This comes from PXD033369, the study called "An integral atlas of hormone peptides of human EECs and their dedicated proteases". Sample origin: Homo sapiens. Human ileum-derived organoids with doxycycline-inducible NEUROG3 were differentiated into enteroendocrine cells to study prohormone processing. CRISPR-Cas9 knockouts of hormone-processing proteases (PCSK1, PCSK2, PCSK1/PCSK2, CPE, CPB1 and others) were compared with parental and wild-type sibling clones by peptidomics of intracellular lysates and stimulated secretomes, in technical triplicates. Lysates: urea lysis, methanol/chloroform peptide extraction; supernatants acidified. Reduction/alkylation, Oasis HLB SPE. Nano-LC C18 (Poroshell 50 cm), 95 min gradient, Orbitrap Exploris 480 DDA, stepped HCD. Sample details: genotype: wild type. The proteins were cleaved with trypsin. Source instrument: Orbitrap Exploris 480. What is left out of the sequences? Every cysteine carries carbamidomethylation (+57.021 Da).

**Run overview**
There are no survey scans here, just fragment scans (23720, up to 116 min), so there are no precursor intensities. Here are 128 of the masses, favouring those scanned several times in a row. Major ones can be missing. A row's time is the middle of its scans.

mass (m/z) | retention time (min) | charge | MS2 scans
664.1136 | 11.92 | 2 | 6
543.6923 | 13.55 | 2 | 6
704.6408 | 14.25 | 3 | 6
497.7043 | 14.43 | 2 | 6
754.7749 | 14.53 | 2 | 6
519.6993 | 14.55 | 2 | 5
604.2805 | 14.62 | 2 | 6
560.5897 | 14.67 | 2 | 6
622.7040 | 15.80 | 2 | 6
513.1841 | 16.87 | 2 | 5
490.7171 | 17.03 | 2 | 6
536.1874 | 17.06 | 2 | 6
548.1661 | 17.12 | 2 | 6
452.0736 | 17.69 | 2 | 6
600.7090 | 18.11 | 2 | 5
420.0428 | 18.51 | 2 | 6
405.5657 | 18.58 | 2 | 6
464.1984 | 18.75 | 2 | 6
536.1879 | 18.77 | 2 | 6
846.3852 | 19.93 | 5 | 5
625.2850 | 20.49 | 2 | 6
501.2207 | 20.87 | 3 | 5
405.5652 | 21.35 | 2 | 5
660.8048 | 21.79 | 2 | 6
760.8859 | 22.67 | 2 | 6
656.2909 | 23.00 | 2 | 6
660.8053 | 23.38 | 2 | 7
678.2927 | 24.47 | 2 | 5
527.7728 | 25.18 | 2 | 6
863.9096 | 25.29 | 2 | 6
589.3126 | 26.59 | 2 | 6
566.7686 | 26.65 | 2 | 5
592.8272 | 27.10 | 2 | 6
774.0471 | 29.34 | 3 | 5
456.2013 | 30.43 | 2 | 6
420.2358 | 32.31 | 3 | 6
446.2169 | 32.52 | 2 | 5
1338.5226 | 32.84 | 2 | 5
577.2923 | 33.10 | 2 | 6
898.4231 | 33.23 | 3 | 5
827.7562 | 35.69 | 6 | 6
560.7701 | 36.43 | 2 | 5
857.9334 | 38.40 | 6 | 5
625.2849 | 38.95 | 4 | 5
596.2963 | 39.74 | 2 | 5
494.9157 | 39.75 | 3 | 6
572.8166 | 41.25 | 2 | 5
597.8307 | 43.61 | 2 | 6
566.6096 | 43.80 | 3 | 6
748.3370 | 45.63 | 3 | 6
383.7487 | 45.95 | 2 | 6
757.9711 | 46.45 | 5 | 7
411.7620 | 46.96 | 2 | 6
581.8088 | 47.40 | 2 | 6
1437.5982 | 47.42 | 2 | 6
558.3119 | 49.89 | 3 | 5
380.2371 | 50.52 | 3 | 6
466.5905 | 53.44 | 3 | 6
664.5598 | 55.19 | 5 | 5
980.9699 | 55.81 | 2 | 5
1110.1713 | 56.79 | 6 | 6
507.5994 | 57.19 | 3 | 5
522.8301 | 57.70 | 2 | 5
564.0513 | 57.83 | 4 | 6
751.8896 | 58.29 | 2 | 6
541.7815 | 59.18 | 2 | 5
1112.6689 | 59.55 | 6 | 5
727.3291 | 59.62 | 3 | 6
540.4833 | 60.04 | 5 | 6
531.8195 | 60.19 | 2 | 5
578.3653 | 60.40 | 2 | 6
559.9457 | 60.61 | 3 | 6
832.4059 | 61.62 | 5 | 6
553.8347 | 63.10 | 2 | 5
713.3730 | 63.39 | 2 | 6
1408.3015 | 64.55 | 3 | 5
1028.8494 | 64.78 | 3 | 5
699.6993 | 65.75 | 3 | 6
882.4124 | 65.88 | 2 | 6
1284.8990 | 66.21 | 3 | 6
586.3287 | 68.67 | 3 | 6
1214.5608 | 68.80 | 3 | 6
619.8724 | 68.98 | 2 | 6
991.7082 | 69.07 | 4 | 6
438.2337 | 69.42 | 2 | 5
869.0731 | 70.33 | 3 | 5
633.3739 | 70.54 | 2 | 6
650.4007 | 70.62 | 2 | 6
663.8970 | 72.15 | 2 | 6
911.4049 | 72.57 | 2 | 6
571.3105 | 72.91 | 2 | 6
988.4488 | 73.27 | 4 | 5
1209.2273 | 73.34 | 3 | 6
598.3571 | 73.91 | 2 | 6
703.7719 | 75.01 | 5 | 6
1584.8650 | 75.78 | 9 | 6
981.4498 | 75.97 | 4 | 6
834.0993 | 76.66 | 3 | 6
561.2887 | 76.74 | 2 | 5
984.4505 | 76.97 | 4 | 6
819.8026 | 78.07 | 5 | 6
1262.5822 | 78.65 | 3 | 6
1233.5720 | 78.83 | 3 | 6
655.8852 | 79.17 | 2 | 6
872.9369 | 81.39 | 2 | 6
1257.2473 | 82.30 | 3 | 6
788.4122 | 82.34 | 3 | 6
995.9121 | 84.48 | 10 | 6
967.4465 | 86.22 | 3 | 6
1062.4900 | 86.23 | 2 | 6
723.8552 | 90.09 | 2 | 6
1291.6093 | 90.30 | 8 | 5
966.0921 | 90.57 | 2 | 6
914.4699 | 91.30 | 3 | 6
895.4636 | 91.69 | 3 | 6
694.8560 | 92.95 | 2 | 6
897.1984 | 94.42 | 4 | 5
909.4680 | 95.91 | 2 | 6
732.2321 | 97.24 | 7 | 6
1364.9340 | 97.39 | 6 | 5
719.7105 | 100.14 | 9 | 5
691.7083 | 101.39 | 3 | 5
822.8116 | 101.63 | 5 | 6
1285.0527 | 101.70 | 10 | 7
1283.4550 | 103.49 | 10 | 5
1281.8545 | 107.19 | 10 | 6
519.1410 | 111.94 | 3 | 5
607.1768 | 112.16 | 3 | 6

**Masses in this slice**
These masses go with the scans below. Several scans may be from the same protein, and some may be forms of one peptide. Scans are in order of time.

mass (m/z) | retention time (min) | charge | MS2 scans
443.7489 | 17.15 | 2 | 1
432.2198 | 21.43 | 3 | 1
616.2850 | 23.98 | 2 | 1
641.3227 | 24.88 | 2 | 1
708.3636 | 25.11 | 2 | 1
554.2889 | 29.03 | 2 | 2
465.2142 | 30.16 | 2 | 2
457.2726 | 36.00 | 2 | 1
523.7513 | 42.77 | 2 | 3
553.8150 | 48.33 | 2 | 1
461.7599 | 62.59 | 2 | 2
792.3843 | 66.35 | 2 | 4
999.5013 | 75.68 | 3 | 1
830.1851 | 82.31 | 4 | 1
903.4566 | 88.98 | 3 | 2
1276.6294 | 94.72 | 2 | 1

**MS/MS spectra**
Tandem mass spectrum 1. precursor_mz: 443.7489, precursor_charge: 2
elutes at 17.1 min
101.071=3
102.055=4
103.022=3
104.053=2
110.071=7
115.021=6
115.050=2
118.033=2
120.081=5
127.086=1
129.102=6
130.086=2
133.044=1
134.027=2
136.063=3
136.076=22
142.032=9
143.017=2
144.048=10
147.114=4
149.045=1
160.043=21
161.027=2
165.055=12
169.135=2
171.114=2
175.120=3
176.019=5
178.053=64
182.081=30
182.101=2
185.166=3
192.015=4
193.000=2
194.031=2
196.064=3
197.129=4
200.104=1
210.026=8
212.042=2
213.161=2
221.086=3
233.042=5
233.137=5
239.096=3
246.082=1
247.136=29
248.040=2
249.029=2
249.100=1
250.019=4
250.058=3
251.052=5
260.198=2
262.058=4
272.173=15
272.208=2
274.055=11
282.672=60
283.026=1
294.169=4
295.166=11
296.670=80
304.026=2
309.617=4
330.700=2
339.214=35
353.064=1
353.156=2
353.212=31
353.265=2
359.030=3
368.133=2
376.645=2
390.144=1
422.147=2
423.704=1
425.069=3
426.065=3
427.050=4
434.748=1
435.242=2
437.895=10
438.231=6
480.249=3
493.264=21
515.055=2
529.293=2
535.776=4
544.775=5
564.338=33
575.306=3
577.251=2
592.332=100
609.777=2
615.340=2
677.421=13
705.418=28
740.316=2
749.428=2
Peak assignments: 101.071 (immonium Q), 110.071 (immonium H), 136.076 (immonium Y), 182.081 (y1), 185.166 (int VI-28), 200.104 (int AQ), 213.161 (int VI), 247.136 (b4(2+)), 294.169 (b2), 295.166 (y2), 296.670 (b5(2+)), 353.212 (b6(2+)), 434.748 (p-18(2+)), 493.264 (b4), 564.338 (a5), 575.306 (b5-17), 592.332 (b5), 677.421 (a6), 705.418 (b6), 749.428 (y6)
Rank 1: HRAQVIY
Match probability: 90%
Source protein: Small ribosomal subunit protein eS25 (RPS25, P62851)

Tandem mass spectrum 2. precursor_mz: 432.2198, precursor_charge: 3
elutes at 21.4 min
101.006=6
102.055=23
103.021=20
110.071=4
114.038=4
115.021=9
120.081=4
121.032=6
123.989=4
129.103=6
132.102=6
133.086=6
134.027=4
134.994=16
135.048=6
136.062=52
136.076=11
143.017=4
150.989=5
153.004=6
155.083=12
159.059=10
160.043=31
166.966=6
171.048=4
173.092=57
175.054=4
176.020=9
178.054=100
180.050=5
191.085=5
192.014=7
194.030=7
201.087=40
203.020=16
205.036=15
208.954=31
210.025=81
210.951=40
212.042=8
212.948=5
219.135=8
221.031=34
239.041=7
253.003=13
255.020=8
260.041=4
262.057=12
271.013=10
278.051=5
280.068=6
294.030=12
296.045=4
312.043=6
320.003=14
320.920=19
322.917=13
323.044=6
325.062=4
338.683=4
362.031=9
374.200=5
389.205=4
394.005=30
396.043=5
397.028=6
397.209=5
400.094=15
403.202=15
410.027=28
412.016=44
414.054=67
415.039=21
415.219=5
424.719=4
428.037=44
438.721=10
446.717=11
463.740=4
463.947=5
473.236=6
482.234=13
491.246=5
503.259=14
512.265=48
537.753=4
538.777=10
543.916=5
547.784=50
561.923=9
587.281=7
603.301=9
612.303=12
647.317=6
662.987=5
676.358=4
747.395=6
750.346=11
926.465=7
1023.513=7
Peak assignments: 102.055 (immonium E), 110.071 (immonium H), 132.102 (y1), 173.092 (a2), 201.087 (b2), 219.135 (y2), 463.740 (y8(2+)), 503.259 (y9-18(2+)), 512.265 (y9(2+)), 538.777 (y10-18(2+)), 547.784 (y10(2+)), 603.301 (y11-18(2+)), 612.303 (y11(2+)), 926.465 (y8), 1023.513 (y9)
Rank 1: AEAPGIRDHESL
Match probability: 99%
Source protein: Hepatoma-derived growth factor (HDGF, P51858)

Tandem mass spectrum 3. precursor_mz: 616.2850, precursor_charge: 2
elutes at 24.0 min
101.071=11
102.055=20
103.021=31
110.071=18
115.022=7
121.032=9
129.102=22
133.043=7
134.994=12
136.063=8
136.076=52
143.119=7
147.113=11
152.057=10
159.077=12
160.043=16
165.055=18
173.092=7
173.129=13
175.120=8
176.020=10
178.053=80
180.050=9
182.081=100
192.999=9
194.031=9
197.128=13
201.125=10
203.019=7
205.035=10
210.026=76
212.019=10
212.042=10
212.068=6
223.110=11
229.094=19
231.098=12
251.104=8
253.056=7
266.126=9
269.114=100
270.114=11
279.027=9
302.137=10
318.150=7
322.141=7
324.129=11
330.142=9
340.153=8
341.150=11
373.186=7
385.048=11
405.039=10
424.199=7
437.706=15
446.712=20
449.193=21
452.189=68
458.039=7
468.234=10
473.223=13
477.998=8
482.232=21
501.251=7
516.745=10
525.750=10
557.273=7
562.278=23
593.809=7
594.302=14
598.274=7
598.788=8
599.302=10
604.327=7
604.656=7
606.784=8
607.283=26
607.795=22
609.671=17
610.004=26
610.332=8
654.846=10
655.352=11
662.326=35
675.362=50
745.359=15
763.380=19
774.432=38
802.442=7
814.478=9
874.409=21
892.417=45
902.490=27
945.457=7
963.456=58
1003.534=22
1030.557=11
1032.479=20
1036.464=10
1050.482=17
Peak assignments: 101.071 (immonium Q), 102.055 (immonium E), 110.071 (immonium H), 136.076 (immonium Y), 159.077 (a2), 182.081 (y1), 231.098 (int TE), 251.104 (y2-18), 266.126 (int HQ), 269.114 (y2), 302.137 (int TEA), 322.141 (y3-18), 324.129 (b3), 340.153 (y3), 373.186 (b7-18(2+)), 437.706 (b8-18(2+)), 446.712 (b8(2+)), 452.189 (b4), 473.223 (b9-18(2+)), 482.232 (b9(2+)), 516.745 (b10-18(2+)), 525.750 (b10(2+)), 599.302 (int PLTEAS), 607.283 (p-18(2+)), 662.326 (b6), 745.359 (b7-18), 763.380 (b7), 874.409 (b8-18), 892.417 (b8), 963.456 (b9), 1032.479 (b10-18), 1050.482 (b10)
Rank 1: ADHQPLTEASY
Match probability: 99%
Source protein: Small ribosomal subunit protein uS2 (RPSA, P08865) (or a close relative)

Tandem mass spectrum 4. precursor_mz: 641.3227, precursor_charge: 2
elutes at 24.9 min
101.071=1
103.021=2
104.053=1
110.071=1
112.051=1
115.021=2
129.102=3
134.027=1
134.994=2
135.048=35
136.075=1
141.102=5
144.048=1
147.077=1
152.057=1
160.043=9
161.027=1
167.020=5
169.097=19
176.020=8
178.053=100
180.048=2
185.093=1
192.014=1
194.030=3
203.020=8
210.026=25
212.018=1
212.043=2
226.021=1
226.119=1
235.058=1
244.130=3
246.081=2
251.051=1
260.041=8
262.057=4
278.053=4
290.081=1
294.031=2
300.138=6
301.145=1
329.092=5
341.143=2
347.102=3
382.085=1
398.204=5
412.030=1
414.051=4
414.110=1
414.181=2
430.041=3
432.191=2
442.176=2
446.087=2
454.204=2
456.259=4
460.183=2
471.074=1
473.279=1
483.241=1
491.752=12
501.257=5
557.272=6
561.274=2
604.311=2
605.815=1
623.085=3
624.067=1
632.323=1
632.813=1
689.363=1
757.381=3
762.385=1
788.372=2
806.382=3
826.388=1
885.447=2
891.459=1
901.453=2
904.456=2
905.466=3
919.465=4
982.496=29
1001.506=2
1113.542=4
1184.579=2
Peak assignments: 101.071 (immonium Q), 104.053 (immonium M), 141.102 (a2), 169.097 (b2), 300.138 (b3), 341.143 (int PQD), 456.259 (y4), 483.241 (y9-17(2+)), 491.752 (y9(2+)), 557.272 (y10(2+)), 632.323 (p-18(2+)), 632.813 (p-17(2+)), 757.381 (y7), 826.388 (b8), 885.447 (y8), 982.496 (y9), 1113.542 (y10), 1184.579 (y11)
Rank 1: PAMPQDSVPSPR
Match probability: 99%
Source protein: ATP-citrate synthase (ACLY, P53396)

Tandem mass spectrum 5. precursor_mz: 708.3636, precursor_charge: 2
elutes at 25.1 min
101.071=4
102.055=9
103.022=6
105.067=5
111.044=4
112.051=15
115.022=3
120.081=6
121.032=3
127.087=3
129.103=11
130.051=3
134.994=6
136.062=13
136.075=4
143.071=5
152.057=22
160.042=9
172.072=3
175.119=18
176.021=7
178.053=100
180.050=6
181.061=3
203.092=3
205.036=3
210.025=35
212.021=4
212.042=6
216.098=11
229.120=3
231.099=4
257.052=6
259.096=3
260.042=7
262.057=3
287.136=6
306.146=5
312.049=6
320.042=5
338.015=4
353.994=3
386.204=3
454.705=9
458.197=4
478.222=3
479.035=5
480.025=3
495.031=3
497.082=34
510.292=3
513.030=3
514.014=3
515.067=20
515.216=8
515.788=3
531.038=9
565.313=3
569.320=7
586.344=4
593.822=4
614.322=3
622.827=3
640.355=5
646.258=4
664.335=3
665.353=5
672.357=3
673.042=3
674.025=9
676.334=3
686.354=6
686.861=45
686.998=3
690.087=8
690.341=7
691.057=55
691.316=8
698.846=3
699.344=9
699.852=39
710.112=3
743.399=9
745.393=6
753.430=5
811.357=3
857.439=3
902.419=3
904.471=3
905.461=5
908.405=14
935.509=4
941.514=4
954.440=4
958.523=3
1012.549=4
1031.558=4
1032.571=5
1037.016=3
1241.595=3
Peak assignments: 101.071 (immonium Q), 172.072 (b2), 175.119 (y1), 458.197 (b5), 515.216 (b6), 569.320 (y5-17), 586.344 (y5), 614.322 (y12-17(2+)), 622.827 (y12(2+)), 640.355 (y6-17), 646.258 (b7), 699.344 (p-18(2+)), 699.852 (p-17(2+)), 753.430 (y7-17), 941.514 (y9-17), 958.523 (y9), 1012.549 (y10-17), 1241.595 (b13)
Rank 1: [+43.0058]-GASQAGMLAPGTRR
Match probability: 35%
Source protein: Calponin-3 (CNN3, Q15417), if the peptide is right

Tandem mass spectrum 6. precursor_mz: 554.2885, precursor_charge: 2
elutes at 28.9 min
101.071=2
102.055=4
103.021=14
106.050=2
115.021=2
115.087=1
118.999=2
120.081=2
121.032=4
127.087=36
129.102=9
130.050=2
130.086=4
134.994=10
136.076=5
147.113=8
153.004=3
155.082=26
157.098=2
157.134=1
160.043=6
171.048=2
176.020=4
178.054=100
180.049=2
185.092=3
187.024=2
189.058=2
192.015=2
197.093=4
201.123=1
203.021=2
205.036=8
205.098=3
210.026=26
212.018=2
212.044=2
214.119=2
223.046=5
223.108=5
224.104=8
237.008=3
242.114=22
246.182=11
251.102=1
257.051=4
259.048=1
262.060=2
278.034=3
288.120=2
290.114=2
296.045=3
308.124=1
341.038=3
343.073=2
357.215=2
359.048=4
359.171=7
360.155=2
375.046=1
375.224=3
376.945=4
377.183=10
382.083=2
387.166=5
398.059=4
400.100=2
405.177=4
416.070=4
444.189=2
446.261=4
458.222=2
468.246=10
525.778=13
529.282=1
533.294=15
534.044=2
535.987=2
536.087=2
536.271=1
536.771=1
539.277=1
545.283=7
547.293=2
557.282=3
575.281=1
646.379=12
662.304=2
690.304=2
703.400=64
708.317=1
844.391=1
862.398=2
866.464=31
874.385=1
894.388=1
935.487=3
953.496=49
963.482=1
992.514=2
Peak assignments: 102.055 (immonium E), 127.087 (a2), 129.102 (y1-18), 130.086 (y1-17), 136.076 (immonium Y), 147.113 (y1), 155.082 (b2), 157.098 (int PS-28), 185.092 (int PS), 201.123 (int LS), 214.119 (a3), 223.108 (int SY-28), 224.104 (b3-18), 242.114 (b3), 246.182 (y2), 251.102 (int SY), 288.120 (int SAE), 290.114 (int SYG-18), 308.124 (int SYG), 357.215 (y3-18), 375.224 (y3), 377.183 (a4), 387.166 (b4-18), 405.177 (b4), 444.189 (b5-18), 446.261 (y4), 468.246 (y9-18(2+)), 525.778 (y10(2+)), 533.294 (y5), 545.283 (p-18(2+)), 547.293 (a6), 575.281 (b6), 646.379 (y6), 703.400 (y7), 844.391 (b9-18), 862.398 (b9), 866.464 (y8), 935.487 (y9-18), 953.496 (y9)
Rank 1: GPSYGLSAEVK
Match probability: 99%
Source protein: Calponin-3 (CNN3, Q15417) (or a close relative)

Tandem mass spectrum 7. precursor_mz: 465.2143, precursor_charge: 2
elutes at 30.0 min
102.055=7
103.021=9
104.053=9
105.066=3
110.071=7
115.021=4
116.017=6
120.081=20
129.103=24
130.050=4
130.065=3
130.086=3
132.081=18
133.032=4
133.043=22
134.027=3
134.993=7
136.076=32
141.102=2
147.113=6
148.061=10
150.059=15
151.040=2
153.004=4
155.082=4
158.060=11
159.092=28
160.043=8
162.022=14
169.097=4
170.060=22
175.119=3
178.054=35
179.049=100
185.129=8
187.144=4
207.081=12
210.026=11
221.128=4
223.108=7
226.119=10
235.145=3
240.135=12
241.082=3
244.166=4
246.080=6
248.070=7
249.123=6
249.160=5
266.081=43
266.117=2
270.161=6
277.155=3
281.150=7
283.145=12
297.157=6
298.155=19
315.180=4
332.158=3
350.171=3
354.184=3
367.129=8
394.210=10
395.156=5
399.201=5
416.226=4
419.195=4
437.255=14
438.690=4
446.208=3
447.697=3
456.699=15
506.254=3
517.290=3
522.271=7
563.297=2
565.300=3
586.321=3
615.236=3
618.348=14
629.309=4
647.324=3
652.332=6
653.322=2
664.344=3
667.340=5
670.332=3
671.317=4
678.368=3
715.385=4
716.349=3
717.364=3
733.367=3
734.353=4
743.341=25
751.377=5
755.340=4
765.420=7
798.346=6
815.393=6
Peak assignments: 120.081 (immonium F), 133.043 (immonium C(cam)), 159.092 (immonium W), 179.049 (y1), 248.070 (y2-18), 266.081 (y2), 298.155 (b2-17), 315.180 (b2), 332.158 (int TFT-18), 350.171 (int TFT), 367.129 (y3), 399.201 (b3-17), 416.226 (b3), 456.699 (p-17(2+)), 563.297 (b4), 615.236 (y5), 647.324 (b5-17), 664.344 (b5), 733.367 (b6-18), 734.353 (b6-17), 743.341 (y6), 751.377 (b6)
Rank 1: WKTFTSC
Match probability: 98%
Source protein: Somatostatin (SST, P61278)

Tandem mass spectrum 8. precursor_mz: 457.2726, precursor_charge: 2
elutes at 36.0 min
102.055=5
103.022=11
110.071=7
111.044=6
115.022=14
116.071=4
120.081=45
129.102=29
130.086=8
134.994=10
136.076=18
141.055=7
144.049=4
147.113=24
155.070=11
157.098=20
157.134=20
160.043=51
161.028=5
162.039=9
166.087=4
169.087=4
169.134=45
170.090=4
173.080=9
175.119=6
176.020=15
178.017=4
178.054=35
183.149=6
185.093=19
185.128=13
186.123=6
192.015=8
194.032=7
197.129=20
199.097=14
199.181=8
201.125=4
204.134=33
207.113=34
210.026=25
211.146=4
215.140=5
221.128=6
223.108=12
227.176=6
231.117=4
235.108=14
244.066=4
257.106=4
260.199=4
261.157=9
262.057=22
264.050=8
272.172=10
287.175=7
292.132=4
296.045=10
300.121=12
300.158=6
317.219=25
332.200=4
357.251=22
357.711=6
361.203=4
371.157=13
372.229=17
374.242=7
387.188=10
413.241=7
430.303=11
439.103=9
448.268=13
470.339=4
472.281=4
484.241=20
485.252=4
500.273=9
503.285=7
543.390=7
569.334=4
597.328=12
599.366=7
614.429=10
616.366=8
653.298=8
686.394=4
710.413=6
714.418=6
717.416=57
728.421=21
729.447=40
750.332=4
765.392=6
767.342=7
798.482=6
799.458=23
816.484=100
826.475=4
Peak assignments: 129.102 (y1-18), 130.086 (y1-17), 147.113 (y1), 157.098 (a2), 185.093 (b2), 186.123 (y2-18), 204.134 (y2), 300.121 (b3), 300.158 (int DAL), 317.219 (y3), 371.157 (b4), 387.188 (int SDAL), 413.241 (int DALI), 430.303 (y4), 448.268 (p-18(2+)), 484.241 (b5), 543.390 (y5), 569.334 (a6), 597.328 (b6), 614.429 (y6), 710.413 (b7), 729.447 (y7), 798.482 (y8-18), 799.458 (y8-17), 816.484 (y8)
Rank 1: PSDALILGK
Match probability: 99%
Source protein: S-methyl-5'-thioadenosine phosphorylase (MTAP, Q13126)

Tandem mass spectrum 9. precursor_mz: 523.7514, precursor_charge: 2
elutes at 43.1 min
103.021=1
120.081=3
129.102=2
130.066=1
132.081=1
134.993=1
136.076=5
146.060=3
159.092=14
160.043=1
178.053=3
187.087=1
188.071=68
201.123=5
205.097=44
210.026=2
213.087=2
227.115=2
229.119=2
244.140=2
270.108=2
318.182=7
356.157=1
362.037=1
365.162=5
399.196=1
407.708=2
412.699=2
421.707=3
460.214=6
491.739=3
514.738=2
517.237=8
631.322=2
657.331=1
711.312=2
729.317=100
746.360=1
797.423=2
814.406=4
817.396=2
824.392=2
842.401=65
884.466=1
Peak assignments: 159.092 (immonium W), 187.087 (y1-18), 201.123 (int DL-28), 205.097 (y1), 213.087 (int PD), 227.115 (b2-17), 229.119 (int DL), 244.140 (b2), 270.108 (int GPD), 318.182 (y2), 356.157 (b7-18(2+)), 365.162 (b7(2+)), 412.699 (b8-18(2+)), 421.707 (b8(2+)), 460.214 (b4), 517.237 (b5), 711.312 (b7-18), 729.317 (b7), 814.406 (a8), 824.392 (b8-18), 842.401 (b8)
Rank 1: SRSEGPDLW
Match probability: 99%
Source protein: Peptide YY (PYY, P10082)

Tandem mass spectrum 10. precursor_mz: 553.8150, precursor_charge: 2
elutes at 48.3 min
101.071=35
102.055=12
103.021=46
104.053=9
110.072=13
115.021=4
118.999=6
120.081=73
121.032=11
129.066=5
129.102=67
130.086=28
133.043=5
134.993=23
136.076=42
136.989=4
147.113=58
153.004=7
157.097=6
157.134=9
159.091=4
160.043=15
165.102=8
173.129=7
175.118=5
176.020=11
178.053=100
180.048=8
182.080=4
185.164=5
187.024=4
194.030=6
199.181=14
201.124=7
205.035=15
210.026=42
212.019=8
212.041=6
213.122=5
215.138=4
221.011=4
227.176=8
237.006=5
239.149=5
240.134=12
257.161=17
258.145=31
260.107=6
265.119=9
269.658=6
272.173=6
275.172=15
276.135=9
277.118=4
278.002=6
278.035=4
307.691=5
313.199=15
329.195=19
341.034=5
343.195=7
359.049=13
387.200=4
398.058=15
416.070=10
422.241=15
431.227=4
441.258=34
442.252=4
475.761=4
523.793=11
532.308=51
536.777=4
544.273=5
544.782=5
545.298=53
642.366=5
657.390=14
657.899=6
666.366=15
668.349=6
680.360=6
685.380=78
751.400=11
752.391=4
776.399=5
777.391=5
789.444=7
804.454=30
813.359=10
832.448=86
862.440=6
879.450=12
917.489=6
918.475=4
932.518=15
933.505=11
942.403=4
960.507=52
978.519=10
Peak assignments: 101.071 (immonium Q), 120.081 (immonium F), 129.102 (a1), 130.086 (y1-17), 147.113 (y1), 157.097 (b1), 257.161 (y2-18), 258.145 (y2-17), 269.658 (b4(2+)), 275.172 (y2), 276.135 (int FQ), 313.199 (b2), 343.195 (b5(2+)), 422.241 (y3), 441.258 (b3), 475.761 (y7(2+)), 545.298 (p-17(2+)), 666.366 (y5), 668.349 (b5-17), 685.380 (b5), 777.391 (y6-17), 804.454 (a6), 832.448 (b6), 932.518 (a7), 933.505 (y7-17), 960.507 (b7)
Rank 1: [+43.0058]-LRQPFFQK
Match probability: 80%
Source protein: Protein SET (SET, Q01105) (or a close relative), if the peptide is right

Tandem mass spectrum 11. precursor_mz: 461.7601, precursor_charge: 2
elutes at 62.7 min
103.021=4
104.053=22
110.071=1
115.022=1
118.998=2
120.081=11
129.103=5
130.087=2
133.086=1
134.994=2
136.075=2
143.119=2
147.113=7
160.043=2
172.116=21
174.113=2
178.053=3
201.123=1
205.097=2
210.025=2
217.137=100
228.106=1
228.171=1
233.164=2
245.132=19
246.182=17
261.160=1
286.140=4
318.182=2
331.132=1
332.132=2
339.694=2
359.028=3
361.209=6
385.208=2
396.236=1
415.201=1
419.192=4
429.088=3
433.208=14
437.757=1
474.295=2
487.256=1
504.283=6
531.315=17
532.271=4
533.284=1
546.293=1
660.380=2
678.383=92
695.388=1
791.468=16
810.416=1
Peak assignments: 104.053 (immonium M), 120.081 (immonium F), 129.103 (y1-18), 130.087 (y1-17), 147.113 (y1), 205.097 (int FG), 217.137 (a2), 228.171 (y2-18), 233.164 (int IF-28), 245.132 (b2), 246.182 (y2), 261.160 (int IF), 286.140 (int GID), 318.182 (int IFG), 339.694 (y6(2+)), 361.209 (y3), 385.208 (int GIDV), 396.236 (y7(2+)), 433.208 (int FGID), 474.295 (y4), 531.315 (y5), 678.383 (y6), 791.468 (y7)
Rank 1: MIFGIDVK
Match probability: 99%
Source protein: Melanoma-associated antigen 4 (MAGEA4, P43358)

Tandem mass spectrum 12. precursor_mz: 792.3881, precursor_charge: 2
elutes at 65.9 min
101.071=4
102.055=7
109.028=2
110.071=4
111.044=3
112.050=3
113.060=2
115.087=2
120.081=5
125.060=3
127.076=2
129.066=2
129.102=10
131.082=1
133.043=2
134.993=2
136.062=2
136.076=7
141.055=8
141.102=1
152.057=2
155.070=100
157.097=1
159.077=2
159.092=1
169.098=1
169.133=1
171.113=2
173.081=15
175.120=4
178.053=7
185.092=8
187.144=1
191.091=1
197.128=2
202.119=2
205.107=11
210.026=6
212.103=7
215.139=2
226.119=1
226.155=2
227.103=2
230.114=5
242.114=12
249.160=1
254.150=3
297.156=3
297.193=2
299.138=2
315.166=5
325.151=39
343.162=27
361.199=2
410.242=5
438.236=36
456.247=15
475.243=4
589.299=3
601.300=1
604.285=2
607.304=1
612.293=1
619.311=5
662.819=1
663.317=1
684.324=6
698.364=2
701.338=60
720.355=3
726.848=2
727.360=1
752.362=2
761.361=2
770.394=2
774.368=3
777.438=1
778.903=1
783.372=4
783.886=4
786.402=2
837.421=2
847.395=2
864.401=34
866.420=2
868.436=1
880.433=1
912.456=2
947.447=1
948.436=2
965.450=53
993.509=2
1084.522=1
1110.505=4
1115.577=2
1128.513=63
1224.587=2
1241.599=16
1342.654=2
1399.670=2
Peak assignments: 101.071 (int AG-28), 102.055 (immonium E), 129.066 (int AG), 131.082 (int GT-28), 136.076 (immonium Y), 157.097 (a2), 159.077 (int GT), 159.092 (immonium W), 175.120 (y1), 185.092 (b2), 187.144 (int TL-28), 197.128 (int TL-18), 212.103 (int AGT-18), 215.139 (int TL), 227.103 (int PE), 230.114 (int AGT), 242.114 (b3), 315.166 (a4), 325.151 (b4-18), 343.162 (b4), 361.199 (y2), 438.236 (b5-18), 456.247 (b5), 475.243 (y3), 601.300 (b6-18), 604.285 (y4), 612.293 (y9-18(2+)), 619.311 (b6), 662.819 (y10-18(2+)), 663.317 (y10-17(2+)), 701.338 (y5), 720.355 (b7), 726.848 (y12-18(2+)), 783.372 (p-18(2+)), 864.401 (y6), 947.447 (y7-18), 965.450 (y7), 1110.505 (y8-18), 1128.513 (y8), 1241.599 (y9), 1342.654 (y10), 1399.670 (y11)
Rank 1: [+42.0106]-AAGTLYTYPENWR
Match probability: 90%
Source protein: Elongation factor 1-gamma (EEF1G, P26641)

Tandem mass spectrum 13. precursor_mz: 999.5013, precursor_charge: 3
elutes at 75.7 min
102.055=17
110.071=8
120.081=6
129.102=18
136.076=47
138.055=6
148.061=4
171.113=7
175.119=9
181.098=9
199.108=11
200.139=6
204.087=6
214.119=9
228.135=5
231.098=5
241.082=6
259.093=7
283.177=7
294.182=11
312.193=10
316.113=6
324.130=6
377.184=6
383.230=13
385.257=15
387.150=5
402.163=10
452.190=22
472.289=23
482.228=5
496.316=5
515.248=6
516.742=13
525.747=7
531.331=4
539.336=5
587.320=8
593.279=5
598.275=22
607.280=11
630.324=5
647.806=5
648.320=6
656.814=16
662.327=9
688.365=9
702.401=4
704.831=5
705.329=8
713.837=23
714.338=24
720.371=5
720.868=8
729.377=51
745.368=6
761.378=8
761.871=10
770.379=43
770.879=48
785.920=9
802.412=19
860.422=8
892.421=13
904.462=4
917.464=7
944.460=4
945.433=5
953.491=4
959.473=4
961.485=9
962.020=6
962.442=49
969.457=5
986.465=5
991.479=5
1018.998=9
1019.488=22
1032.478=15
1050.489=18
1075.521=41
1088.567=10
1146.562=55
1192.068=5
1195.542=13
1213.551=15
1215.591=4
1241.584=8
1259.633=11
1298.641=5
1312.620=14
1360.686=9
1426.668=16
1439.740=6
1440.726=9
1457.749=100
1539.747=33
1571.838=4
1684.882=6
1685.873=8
Relative to scan 3, this peptide measures about 1764.93 Da heavier. The peaks in common include scan 3's b3, b4, b6, b8, b9(2+), b10 and b10(2+).
Peak assignments: 102.055 (immonium E), 110.071 (immonium H), 136.076 (immonium Y), 171.113 (int PT-28), 175.119 (y1), 181.098 (int PT-18), 199.108 (int PT), 214.119 (int VN), 228.135 (y4-17(2+)), 231.098 (int TE), 294.182 (int PLT-18), 312.193 (int PLT), 324.130 (b3), 377.184 (int YVN), 383.230 (int PTIA), 385.257 (y3), 452.190 (b4), 472.289 (y4), 482.228 (b9(2+)), 496.316 (int PTIAL), 516.742 (b10-18(2+)), 525.747 (b10(2+)), 587.320 (y5), 598.275 (b11-18(2+)), 607.280 (b11(2+)), 630.324 (y11(2+)), 647.806 (b12-18(2+)), 656.814 (b12(2+)), 662.327 (b6), 688.365 (y6), 704.831 (b13-18(2+)), 705.329 (b13-17(2+)), 713.837 (b13(2+)), 714.338 (b13(2+) 13C), 720.371 (y13-18(2+)), 720.868 (y13-17(2+)), 729.377 (y13(2+)), 745.368 (b7-18), 761.378 (b14-18(2+)), 761.871 (b14-17(2+)), 770.379 (b14(2+)), 770.879 (b14(2+) 13C), 785.920 (y14(2+)), 802.412 (y7), 860.422 (b16-18(2+)), 892.421 (b8), 917.464 (b17-17(2+)), 961.485 (b18(2+)), 962.442 (y8), 1032.478 (b10-18), 1050.489 (b10), 1075.521 (y9), 1146.562 (y10), 1195.542 (b11-18), 1213.551 (b11), 1259.633 (y11), 1312.620 (b12), 1360.686 (y12), 1426.668 (b13), 1439.740 (y13-18), 1440.726 (y13-17), 1457.749 (y13), 1539.747 (b14), 1684.882 (y15), 1685.873 (y15 13C)
Rank 1: ADHQPLTEASYVNLPTIALCNTDSPLR
Match probability: 99%
Source protein: Small ribosomal subunit protein uS2 (RPSA, P08865) (or a close relative)

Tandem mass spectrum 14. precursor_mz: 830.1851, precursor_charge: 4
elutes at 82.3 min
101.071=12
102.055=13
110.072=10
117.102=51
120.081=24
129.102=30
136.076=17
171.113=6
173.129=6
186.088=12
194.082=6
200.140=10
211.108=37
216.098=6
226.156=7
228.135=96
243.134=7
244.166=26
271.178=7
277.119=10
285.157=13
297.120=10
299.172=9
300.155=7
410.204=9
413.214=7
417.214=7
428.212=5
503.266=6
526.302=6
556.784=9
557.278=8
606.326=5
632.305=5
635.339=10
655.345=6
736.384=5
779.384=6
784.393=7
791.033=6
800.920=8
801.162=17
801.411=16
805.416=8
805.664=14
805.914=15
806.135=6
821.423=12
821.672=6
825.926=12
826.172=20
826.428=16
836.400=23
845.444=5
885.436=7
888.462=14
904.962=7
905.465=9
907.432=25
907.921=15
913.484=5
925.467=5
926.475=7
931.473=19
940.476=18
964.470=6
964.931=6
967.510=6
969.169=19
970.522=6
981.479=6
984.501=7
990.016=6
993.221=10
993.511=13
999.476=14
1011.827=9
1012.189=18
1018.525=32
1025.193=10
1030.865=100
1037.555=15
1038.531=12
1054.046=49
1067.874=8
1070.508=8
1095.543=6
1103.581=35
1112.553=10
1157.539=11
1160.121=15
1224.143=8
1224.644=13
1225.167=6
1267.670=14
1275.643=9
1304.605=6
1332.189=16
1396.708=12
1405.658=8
Peak assignments: no assignments
Rank 1: unknown

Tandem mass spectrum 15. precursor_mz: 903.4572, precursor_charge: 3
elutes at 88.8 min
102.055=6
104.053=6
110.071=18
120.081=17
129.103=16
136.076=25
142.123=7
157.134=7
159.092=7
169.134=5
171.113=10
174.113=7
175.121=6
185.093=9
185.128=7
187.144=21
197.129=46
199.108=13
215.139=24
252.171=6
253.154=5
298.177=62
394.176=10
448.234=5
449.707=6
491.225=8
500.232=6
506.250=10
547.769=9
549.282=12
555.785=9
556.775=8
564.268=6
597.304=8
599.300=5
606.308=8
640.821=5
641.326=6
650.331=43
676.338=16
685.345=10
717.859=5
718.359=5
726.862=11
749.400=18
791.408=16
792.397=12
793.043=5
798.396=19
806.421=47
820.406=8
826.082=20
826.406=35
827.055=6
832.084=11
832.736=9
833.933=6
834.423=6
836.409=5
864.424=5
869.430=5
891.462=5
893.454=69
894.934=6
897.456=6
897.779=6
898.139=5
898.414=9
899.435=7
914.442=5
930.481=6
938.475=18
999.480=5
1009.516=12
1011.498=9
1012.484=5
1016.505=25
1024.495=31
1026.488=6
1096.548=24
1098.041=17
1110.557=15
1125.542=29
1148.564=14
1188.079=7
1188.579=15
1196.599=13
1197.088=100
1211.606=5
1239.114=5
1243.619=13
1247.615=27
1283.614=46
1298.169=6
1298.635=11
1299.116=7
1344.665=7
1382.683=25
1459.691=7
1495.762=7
Peak assignments: 104.053 (immonium M), 110.071 (immonium H), 136.076 (immonium Y), 171.113 (int TP-28), 175.121 (y1), 187.144 (a2), 197.129 (b2-18), 199.108 (int TP), 215.139 (b2), 298.177 (b3-18), 448.234 (y3), 549.282 (y4), 650.331 (y5), 749.400 (y6), 798.396 (y22(3+)), 806.421 (y7), 833.933 (b16-18(2+)), 834.423 (b16-17(2+)), 893.454 (y8), 897.456 (p-18(3+)), 897.779 (p-17(3+)), 930.481 (y17(2+)), 1016.505 (y19(2+)), 1024.495 (y9), 1098.041 (y20(2+)), 1125.542 (y10), 1148.564 (y21(2+)), 1188.079 (y22-18(2+)), 1188.579 (y22-17(2+)), 1197.088 (y22(2+)), 1247.615 (y23(2+)), 1283.614 (y12), 1382.683 (y13), 1495.762 (y14)
Rank 1: LTTPTYGDLNHLVSATMSGVTTCLR
Match probability: 99%
Source protein: Tubulin beta chain (TUBB, P07437) (or a close relative)
Further peaks fit a co-eluting peptide: ALYDTFSAFGNILSCK/2 at m/z 903.95, with 185.128 (b2), 394.176 (y3), 564.268 (b5), 791.408 (y7), 938.475 (y8), 1009.516 (y9), 1096.548 (y10), 1243.619 (y11), 1344.665 (y12), 1459.691 (y13)

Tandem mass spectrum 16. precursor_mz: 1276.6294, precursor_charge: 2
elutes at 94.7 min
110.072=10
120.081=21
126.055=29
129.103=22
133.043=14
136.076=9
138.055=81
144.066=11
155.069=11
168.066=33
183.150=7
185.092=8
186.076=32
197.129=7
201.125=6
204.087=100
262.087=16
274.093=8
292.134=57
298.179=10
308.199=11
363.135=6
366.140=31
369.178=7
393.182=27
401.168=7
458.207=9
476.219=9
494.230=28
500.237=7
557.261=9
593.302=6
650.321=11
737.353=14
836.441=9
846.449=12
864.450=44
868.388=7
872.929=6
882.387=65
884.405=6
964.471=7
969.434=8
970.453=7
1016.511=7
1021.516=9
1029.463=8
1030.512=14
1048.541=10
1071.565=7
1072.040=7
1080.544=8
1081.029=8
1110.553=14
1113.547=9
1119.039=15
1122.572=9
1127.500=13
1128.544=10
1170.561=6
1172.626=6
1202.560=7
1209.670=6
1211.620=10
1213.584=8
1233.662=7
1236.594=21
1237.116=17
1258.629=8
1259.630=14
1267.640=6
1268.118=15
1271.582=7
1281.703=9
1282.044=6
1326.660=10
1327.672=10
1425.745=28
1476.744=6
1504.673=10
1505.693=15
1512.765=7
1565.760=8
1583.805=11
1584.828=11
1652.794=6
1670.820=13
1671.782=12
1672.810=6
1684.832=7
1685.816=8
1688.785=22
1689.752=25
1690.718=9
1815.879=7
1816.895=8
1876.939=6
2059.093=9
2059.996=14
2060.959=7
Against scan 15, this peptide measures about 156.11 Da lighter. Shifted by that mass: that scan's y3 to 292.134 (y2 here), y4 to 393.182 (y3 here), y5 to 494.230 (y4 here), y6 to 593.302 (y5 here), y7 to 650.321 (y6 here).
Peak assignments: 110.072 (immonium H), 133.043 (immonium C(cam)), 136.076 (immonium Y), 197.129 (b2-18), 292.134 (y2), 298.179 (b3-18), 363.135 (int TTC), 393.182 (y3), 476.219 (y4-18), 494.230 (y4), 593.302 (y5), 650.321 (y6), 737.353 (y7), 868.388 (y8), 969.434 (y9), 1021.516 (b20-17(2+)), 1072.040 (b21-17(2+)), 1080.544 (b21(2+)), 1119.039 (y21(2+)), 1127.500 (y11), 1202.560 (b23-17(2+)), 1213.584 (b11), 1267.640 (p-18(2+)), 1268.118 (p-17(2+)), 1326.660 (b12), 1327.672 (b12 13C), 1425.745 (b13), 1476.744 (y14), 1512.765 (b14), 1583.805 (b15), 1684.832 (b16), 1685.816 (y16-18), 1815.879 (b17), 1816.895 (b17 13C)
Rank 1: LTTPTYGDLNHLVSATMSGVTTCL
Match probability: 99%
Source protein: Tubulin beta chain (TUBB, P07437) (or a close relative)

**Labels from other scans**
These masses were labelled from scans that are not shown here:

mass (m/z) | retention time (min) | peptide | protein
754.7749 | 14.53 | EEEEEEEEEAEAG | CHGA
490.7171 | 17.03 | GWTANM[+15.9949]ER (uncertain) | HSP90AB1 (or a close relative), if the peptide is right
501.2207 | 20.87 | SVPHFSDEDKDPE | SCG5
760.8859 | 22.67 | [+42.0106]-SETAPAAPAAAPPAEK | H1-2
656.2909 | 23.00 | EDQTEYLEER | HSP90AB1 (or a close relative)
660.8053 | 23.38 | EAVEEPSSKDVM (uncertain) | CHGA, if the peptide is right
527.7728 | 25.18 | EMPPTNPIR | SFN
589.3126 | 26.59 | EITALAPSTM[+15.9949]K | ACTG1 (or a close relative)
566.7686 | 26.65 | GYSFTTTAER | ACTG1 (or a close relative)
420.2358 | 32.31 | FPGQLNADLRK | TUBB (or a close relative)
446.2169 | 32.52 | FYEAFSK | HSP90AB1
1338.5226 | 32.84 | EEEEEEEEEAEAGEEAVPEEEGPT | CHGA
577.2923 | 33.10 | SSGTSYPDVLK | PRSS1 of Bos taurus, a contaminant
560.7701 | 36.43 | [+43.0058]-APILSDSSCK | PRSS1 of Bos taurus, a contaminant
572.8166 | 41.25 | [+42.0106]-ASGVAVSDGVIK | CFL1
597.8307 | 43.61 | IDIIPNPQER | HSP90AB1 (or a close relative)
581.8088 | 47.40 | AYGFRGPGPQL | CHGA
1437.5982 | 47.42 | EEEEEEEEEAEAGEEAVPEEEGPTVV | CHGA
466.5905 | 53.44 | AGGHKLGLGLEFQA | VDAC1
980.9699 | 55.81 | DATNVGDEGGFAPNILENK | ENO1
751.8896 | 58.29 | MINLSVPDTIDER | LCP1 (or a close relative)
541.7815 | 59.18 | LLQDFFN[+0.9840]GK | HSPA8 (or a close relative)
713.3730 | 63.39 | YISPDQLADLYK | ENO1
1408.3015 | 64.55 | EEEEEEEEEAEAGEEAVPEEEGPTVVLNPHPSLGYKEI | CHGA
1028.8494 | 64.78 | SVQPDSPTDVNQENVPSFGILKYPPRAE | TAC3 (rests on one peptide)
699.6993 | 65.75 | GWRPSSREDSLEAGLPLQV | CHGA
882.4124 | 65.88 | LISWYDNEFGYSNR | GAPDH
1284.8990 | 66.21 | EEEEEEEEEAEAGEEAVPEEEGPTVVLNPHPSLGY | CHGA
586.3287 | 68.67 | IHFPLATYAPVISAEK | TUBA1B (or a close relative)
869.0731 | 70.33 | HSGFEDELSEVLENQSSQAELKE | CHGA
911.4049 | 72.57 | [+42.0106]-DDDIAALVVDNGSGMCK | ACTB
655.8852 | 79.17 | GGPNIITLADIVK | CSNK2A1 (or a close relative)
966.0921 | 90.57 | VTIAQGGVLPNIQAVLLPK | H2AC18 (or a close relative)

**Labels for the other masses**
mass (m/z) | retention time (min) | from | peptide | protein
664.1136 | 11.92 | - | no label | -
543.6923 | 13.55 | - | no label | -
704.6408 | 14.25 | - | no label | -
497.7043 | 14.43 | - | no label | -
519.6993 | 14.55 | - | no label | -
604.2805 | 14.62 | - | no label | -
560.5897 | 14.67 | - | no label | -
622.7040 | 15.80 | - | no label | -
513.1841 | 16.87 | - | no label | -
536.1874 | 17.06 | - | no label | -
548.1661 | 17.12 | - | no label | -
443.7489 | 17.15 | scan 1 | HRAQVIY | RPS25
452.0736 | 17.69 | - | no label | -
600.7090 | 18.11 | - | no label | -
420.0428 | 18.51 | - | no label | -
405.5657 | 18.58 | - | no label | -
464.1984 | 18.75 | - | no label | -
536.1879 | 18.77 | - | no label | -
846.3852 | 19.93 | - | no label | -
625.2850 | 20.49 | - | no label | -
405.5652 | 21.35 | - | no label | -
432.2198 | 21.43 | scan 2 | AEAPGIRDHESL | HDGF
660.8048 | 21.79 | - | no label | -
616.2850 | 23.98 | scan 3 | ADHQPLTEASY | RPSA (or a close relative)
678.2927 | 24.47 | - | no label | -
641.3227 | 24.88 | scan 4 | PAMPQDSVPSPR | ACLY
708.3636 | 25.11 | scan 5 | [+43.0058]-GASQAGMLAPGTRR (only a guess) | CNN3, if the peptide is right
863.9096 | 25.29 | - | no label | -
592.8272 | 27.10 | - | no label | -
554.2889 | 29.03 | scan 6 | GPSYGLSAEVK | CNN3 (or a close relative)
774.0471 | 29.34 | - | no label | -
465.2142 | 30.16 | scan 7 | WKTFTSC | SST
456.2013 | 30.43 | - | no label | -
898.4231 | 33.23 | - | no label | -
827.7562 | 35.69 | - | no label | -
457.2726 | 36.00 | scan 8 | PSDALILGK | MTAP
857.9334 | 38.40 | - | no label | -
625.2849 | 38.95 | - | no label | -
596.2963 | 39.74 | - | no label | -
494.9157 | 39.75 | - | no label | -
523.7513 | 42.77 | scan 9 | SRSEGPDLW | PYY
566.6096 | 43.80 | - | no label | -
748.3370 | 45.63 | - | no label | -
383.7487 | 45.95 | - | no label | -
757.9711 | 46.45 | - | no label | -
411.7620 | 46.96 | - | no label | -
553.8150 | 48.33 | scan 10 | [+43.0058]-LRQPFFQK (uncertain) | SET (or a close relative), if the peptide is right
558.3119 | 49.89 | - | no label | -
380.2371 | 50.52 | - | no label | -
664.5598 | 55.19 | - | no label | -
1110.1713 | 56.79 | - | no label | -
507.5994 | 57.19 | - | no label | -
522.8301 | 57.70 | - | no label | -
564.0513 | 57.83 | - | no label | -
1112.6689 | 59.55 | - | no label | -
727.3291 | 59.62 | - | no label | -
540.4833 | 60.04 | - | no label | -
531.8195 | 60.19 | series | probably a PEG-type polymer or detergent, in a series with steps of C2H4O | -
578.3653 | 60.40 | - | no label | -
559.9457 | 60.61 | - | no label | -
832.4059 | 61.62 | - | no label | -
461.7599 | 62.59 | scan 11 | MIFGIDVK | MAGEA4
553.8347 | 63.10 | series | probably a PEG-type polymer or detergent, in a series with steps of C2H4O | -
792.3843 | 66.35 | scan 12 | [+42.0106]-AAGTLYTYPENWR | EEF1G
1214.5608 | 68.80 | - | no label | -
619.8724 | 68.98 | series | probably a PEG-type polymer or detergent, in a series with steps of C2H4O | -
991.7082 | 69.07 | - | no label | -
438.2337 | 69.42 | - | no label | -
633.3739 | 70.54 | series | probably a PEG-type polymer or detergent, in a series with steps of C2H4O | -
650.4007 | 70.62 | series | probably a PEG-type polymer or detergent, in a series with steps of C2H4O | -
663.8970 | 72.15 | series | probably a PEG-type polymer or detergent, in a series with steps of C2H4O | -
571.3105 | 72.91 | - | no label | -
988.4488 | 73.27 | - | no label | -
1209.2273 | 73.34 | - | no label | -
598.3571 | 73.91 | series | probably a PEG-type polymer or detergent, in a series with steps of C2H4O | -
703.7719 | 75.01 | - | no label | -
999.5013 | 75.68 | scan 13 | ADHQPLTEASYVNLPTIALCNTDSPLR | RPSA (or a close relative)
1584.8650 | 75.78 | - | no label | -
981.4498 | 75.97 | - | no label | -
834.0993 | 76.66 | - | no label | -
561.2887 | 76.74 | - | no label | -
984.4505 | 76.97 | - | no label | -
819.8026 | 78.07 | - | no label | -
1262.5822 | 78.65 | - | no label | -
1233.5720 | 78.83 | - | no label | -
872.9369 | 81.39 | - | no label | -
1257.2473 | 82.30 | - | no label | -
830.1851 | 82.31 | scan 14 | no label | -
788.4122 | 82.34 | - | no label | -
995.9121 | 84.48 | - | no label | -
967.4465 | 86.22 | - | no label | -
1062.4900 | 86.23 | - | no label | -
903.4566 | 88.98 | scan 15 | LTTPTYGDLNHLVSATMSGVTTCLR | TUBB (or a close relative)
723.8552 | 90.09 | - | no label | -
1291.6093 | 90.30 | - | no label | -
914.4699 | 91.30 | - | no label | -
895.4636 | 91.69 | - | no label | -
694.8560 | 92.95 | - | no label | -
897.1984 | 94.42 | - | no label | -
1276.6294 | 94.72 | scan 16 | LTTPTYGDLNHLVSATMSGVTTCL | TUBB (or a close relative)
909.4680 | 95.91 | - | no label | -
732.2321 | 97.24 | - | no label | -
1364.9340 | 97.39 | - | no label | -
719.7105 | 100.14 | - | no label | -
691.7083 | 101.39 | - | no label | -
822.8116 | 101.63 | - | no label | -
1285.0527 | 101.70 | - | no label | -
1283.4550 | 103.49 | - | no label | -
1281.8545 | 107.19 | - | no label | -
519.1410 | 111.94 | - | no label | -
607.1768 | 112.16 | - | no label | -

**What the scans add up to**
- Scans 3 and 13: 2 peptides of Small ribosomal subunit protein uS2 (RPSA, P08865). These scans cover residues 129-155 of its 295 residues. Each could also come from a close relative.
- Scans 15 and 16: 2 peptides of Tubulin beta chain (TUBB, P07437). These scans cover residues 217-241 of its 444 residues. Each could also come from a close relative.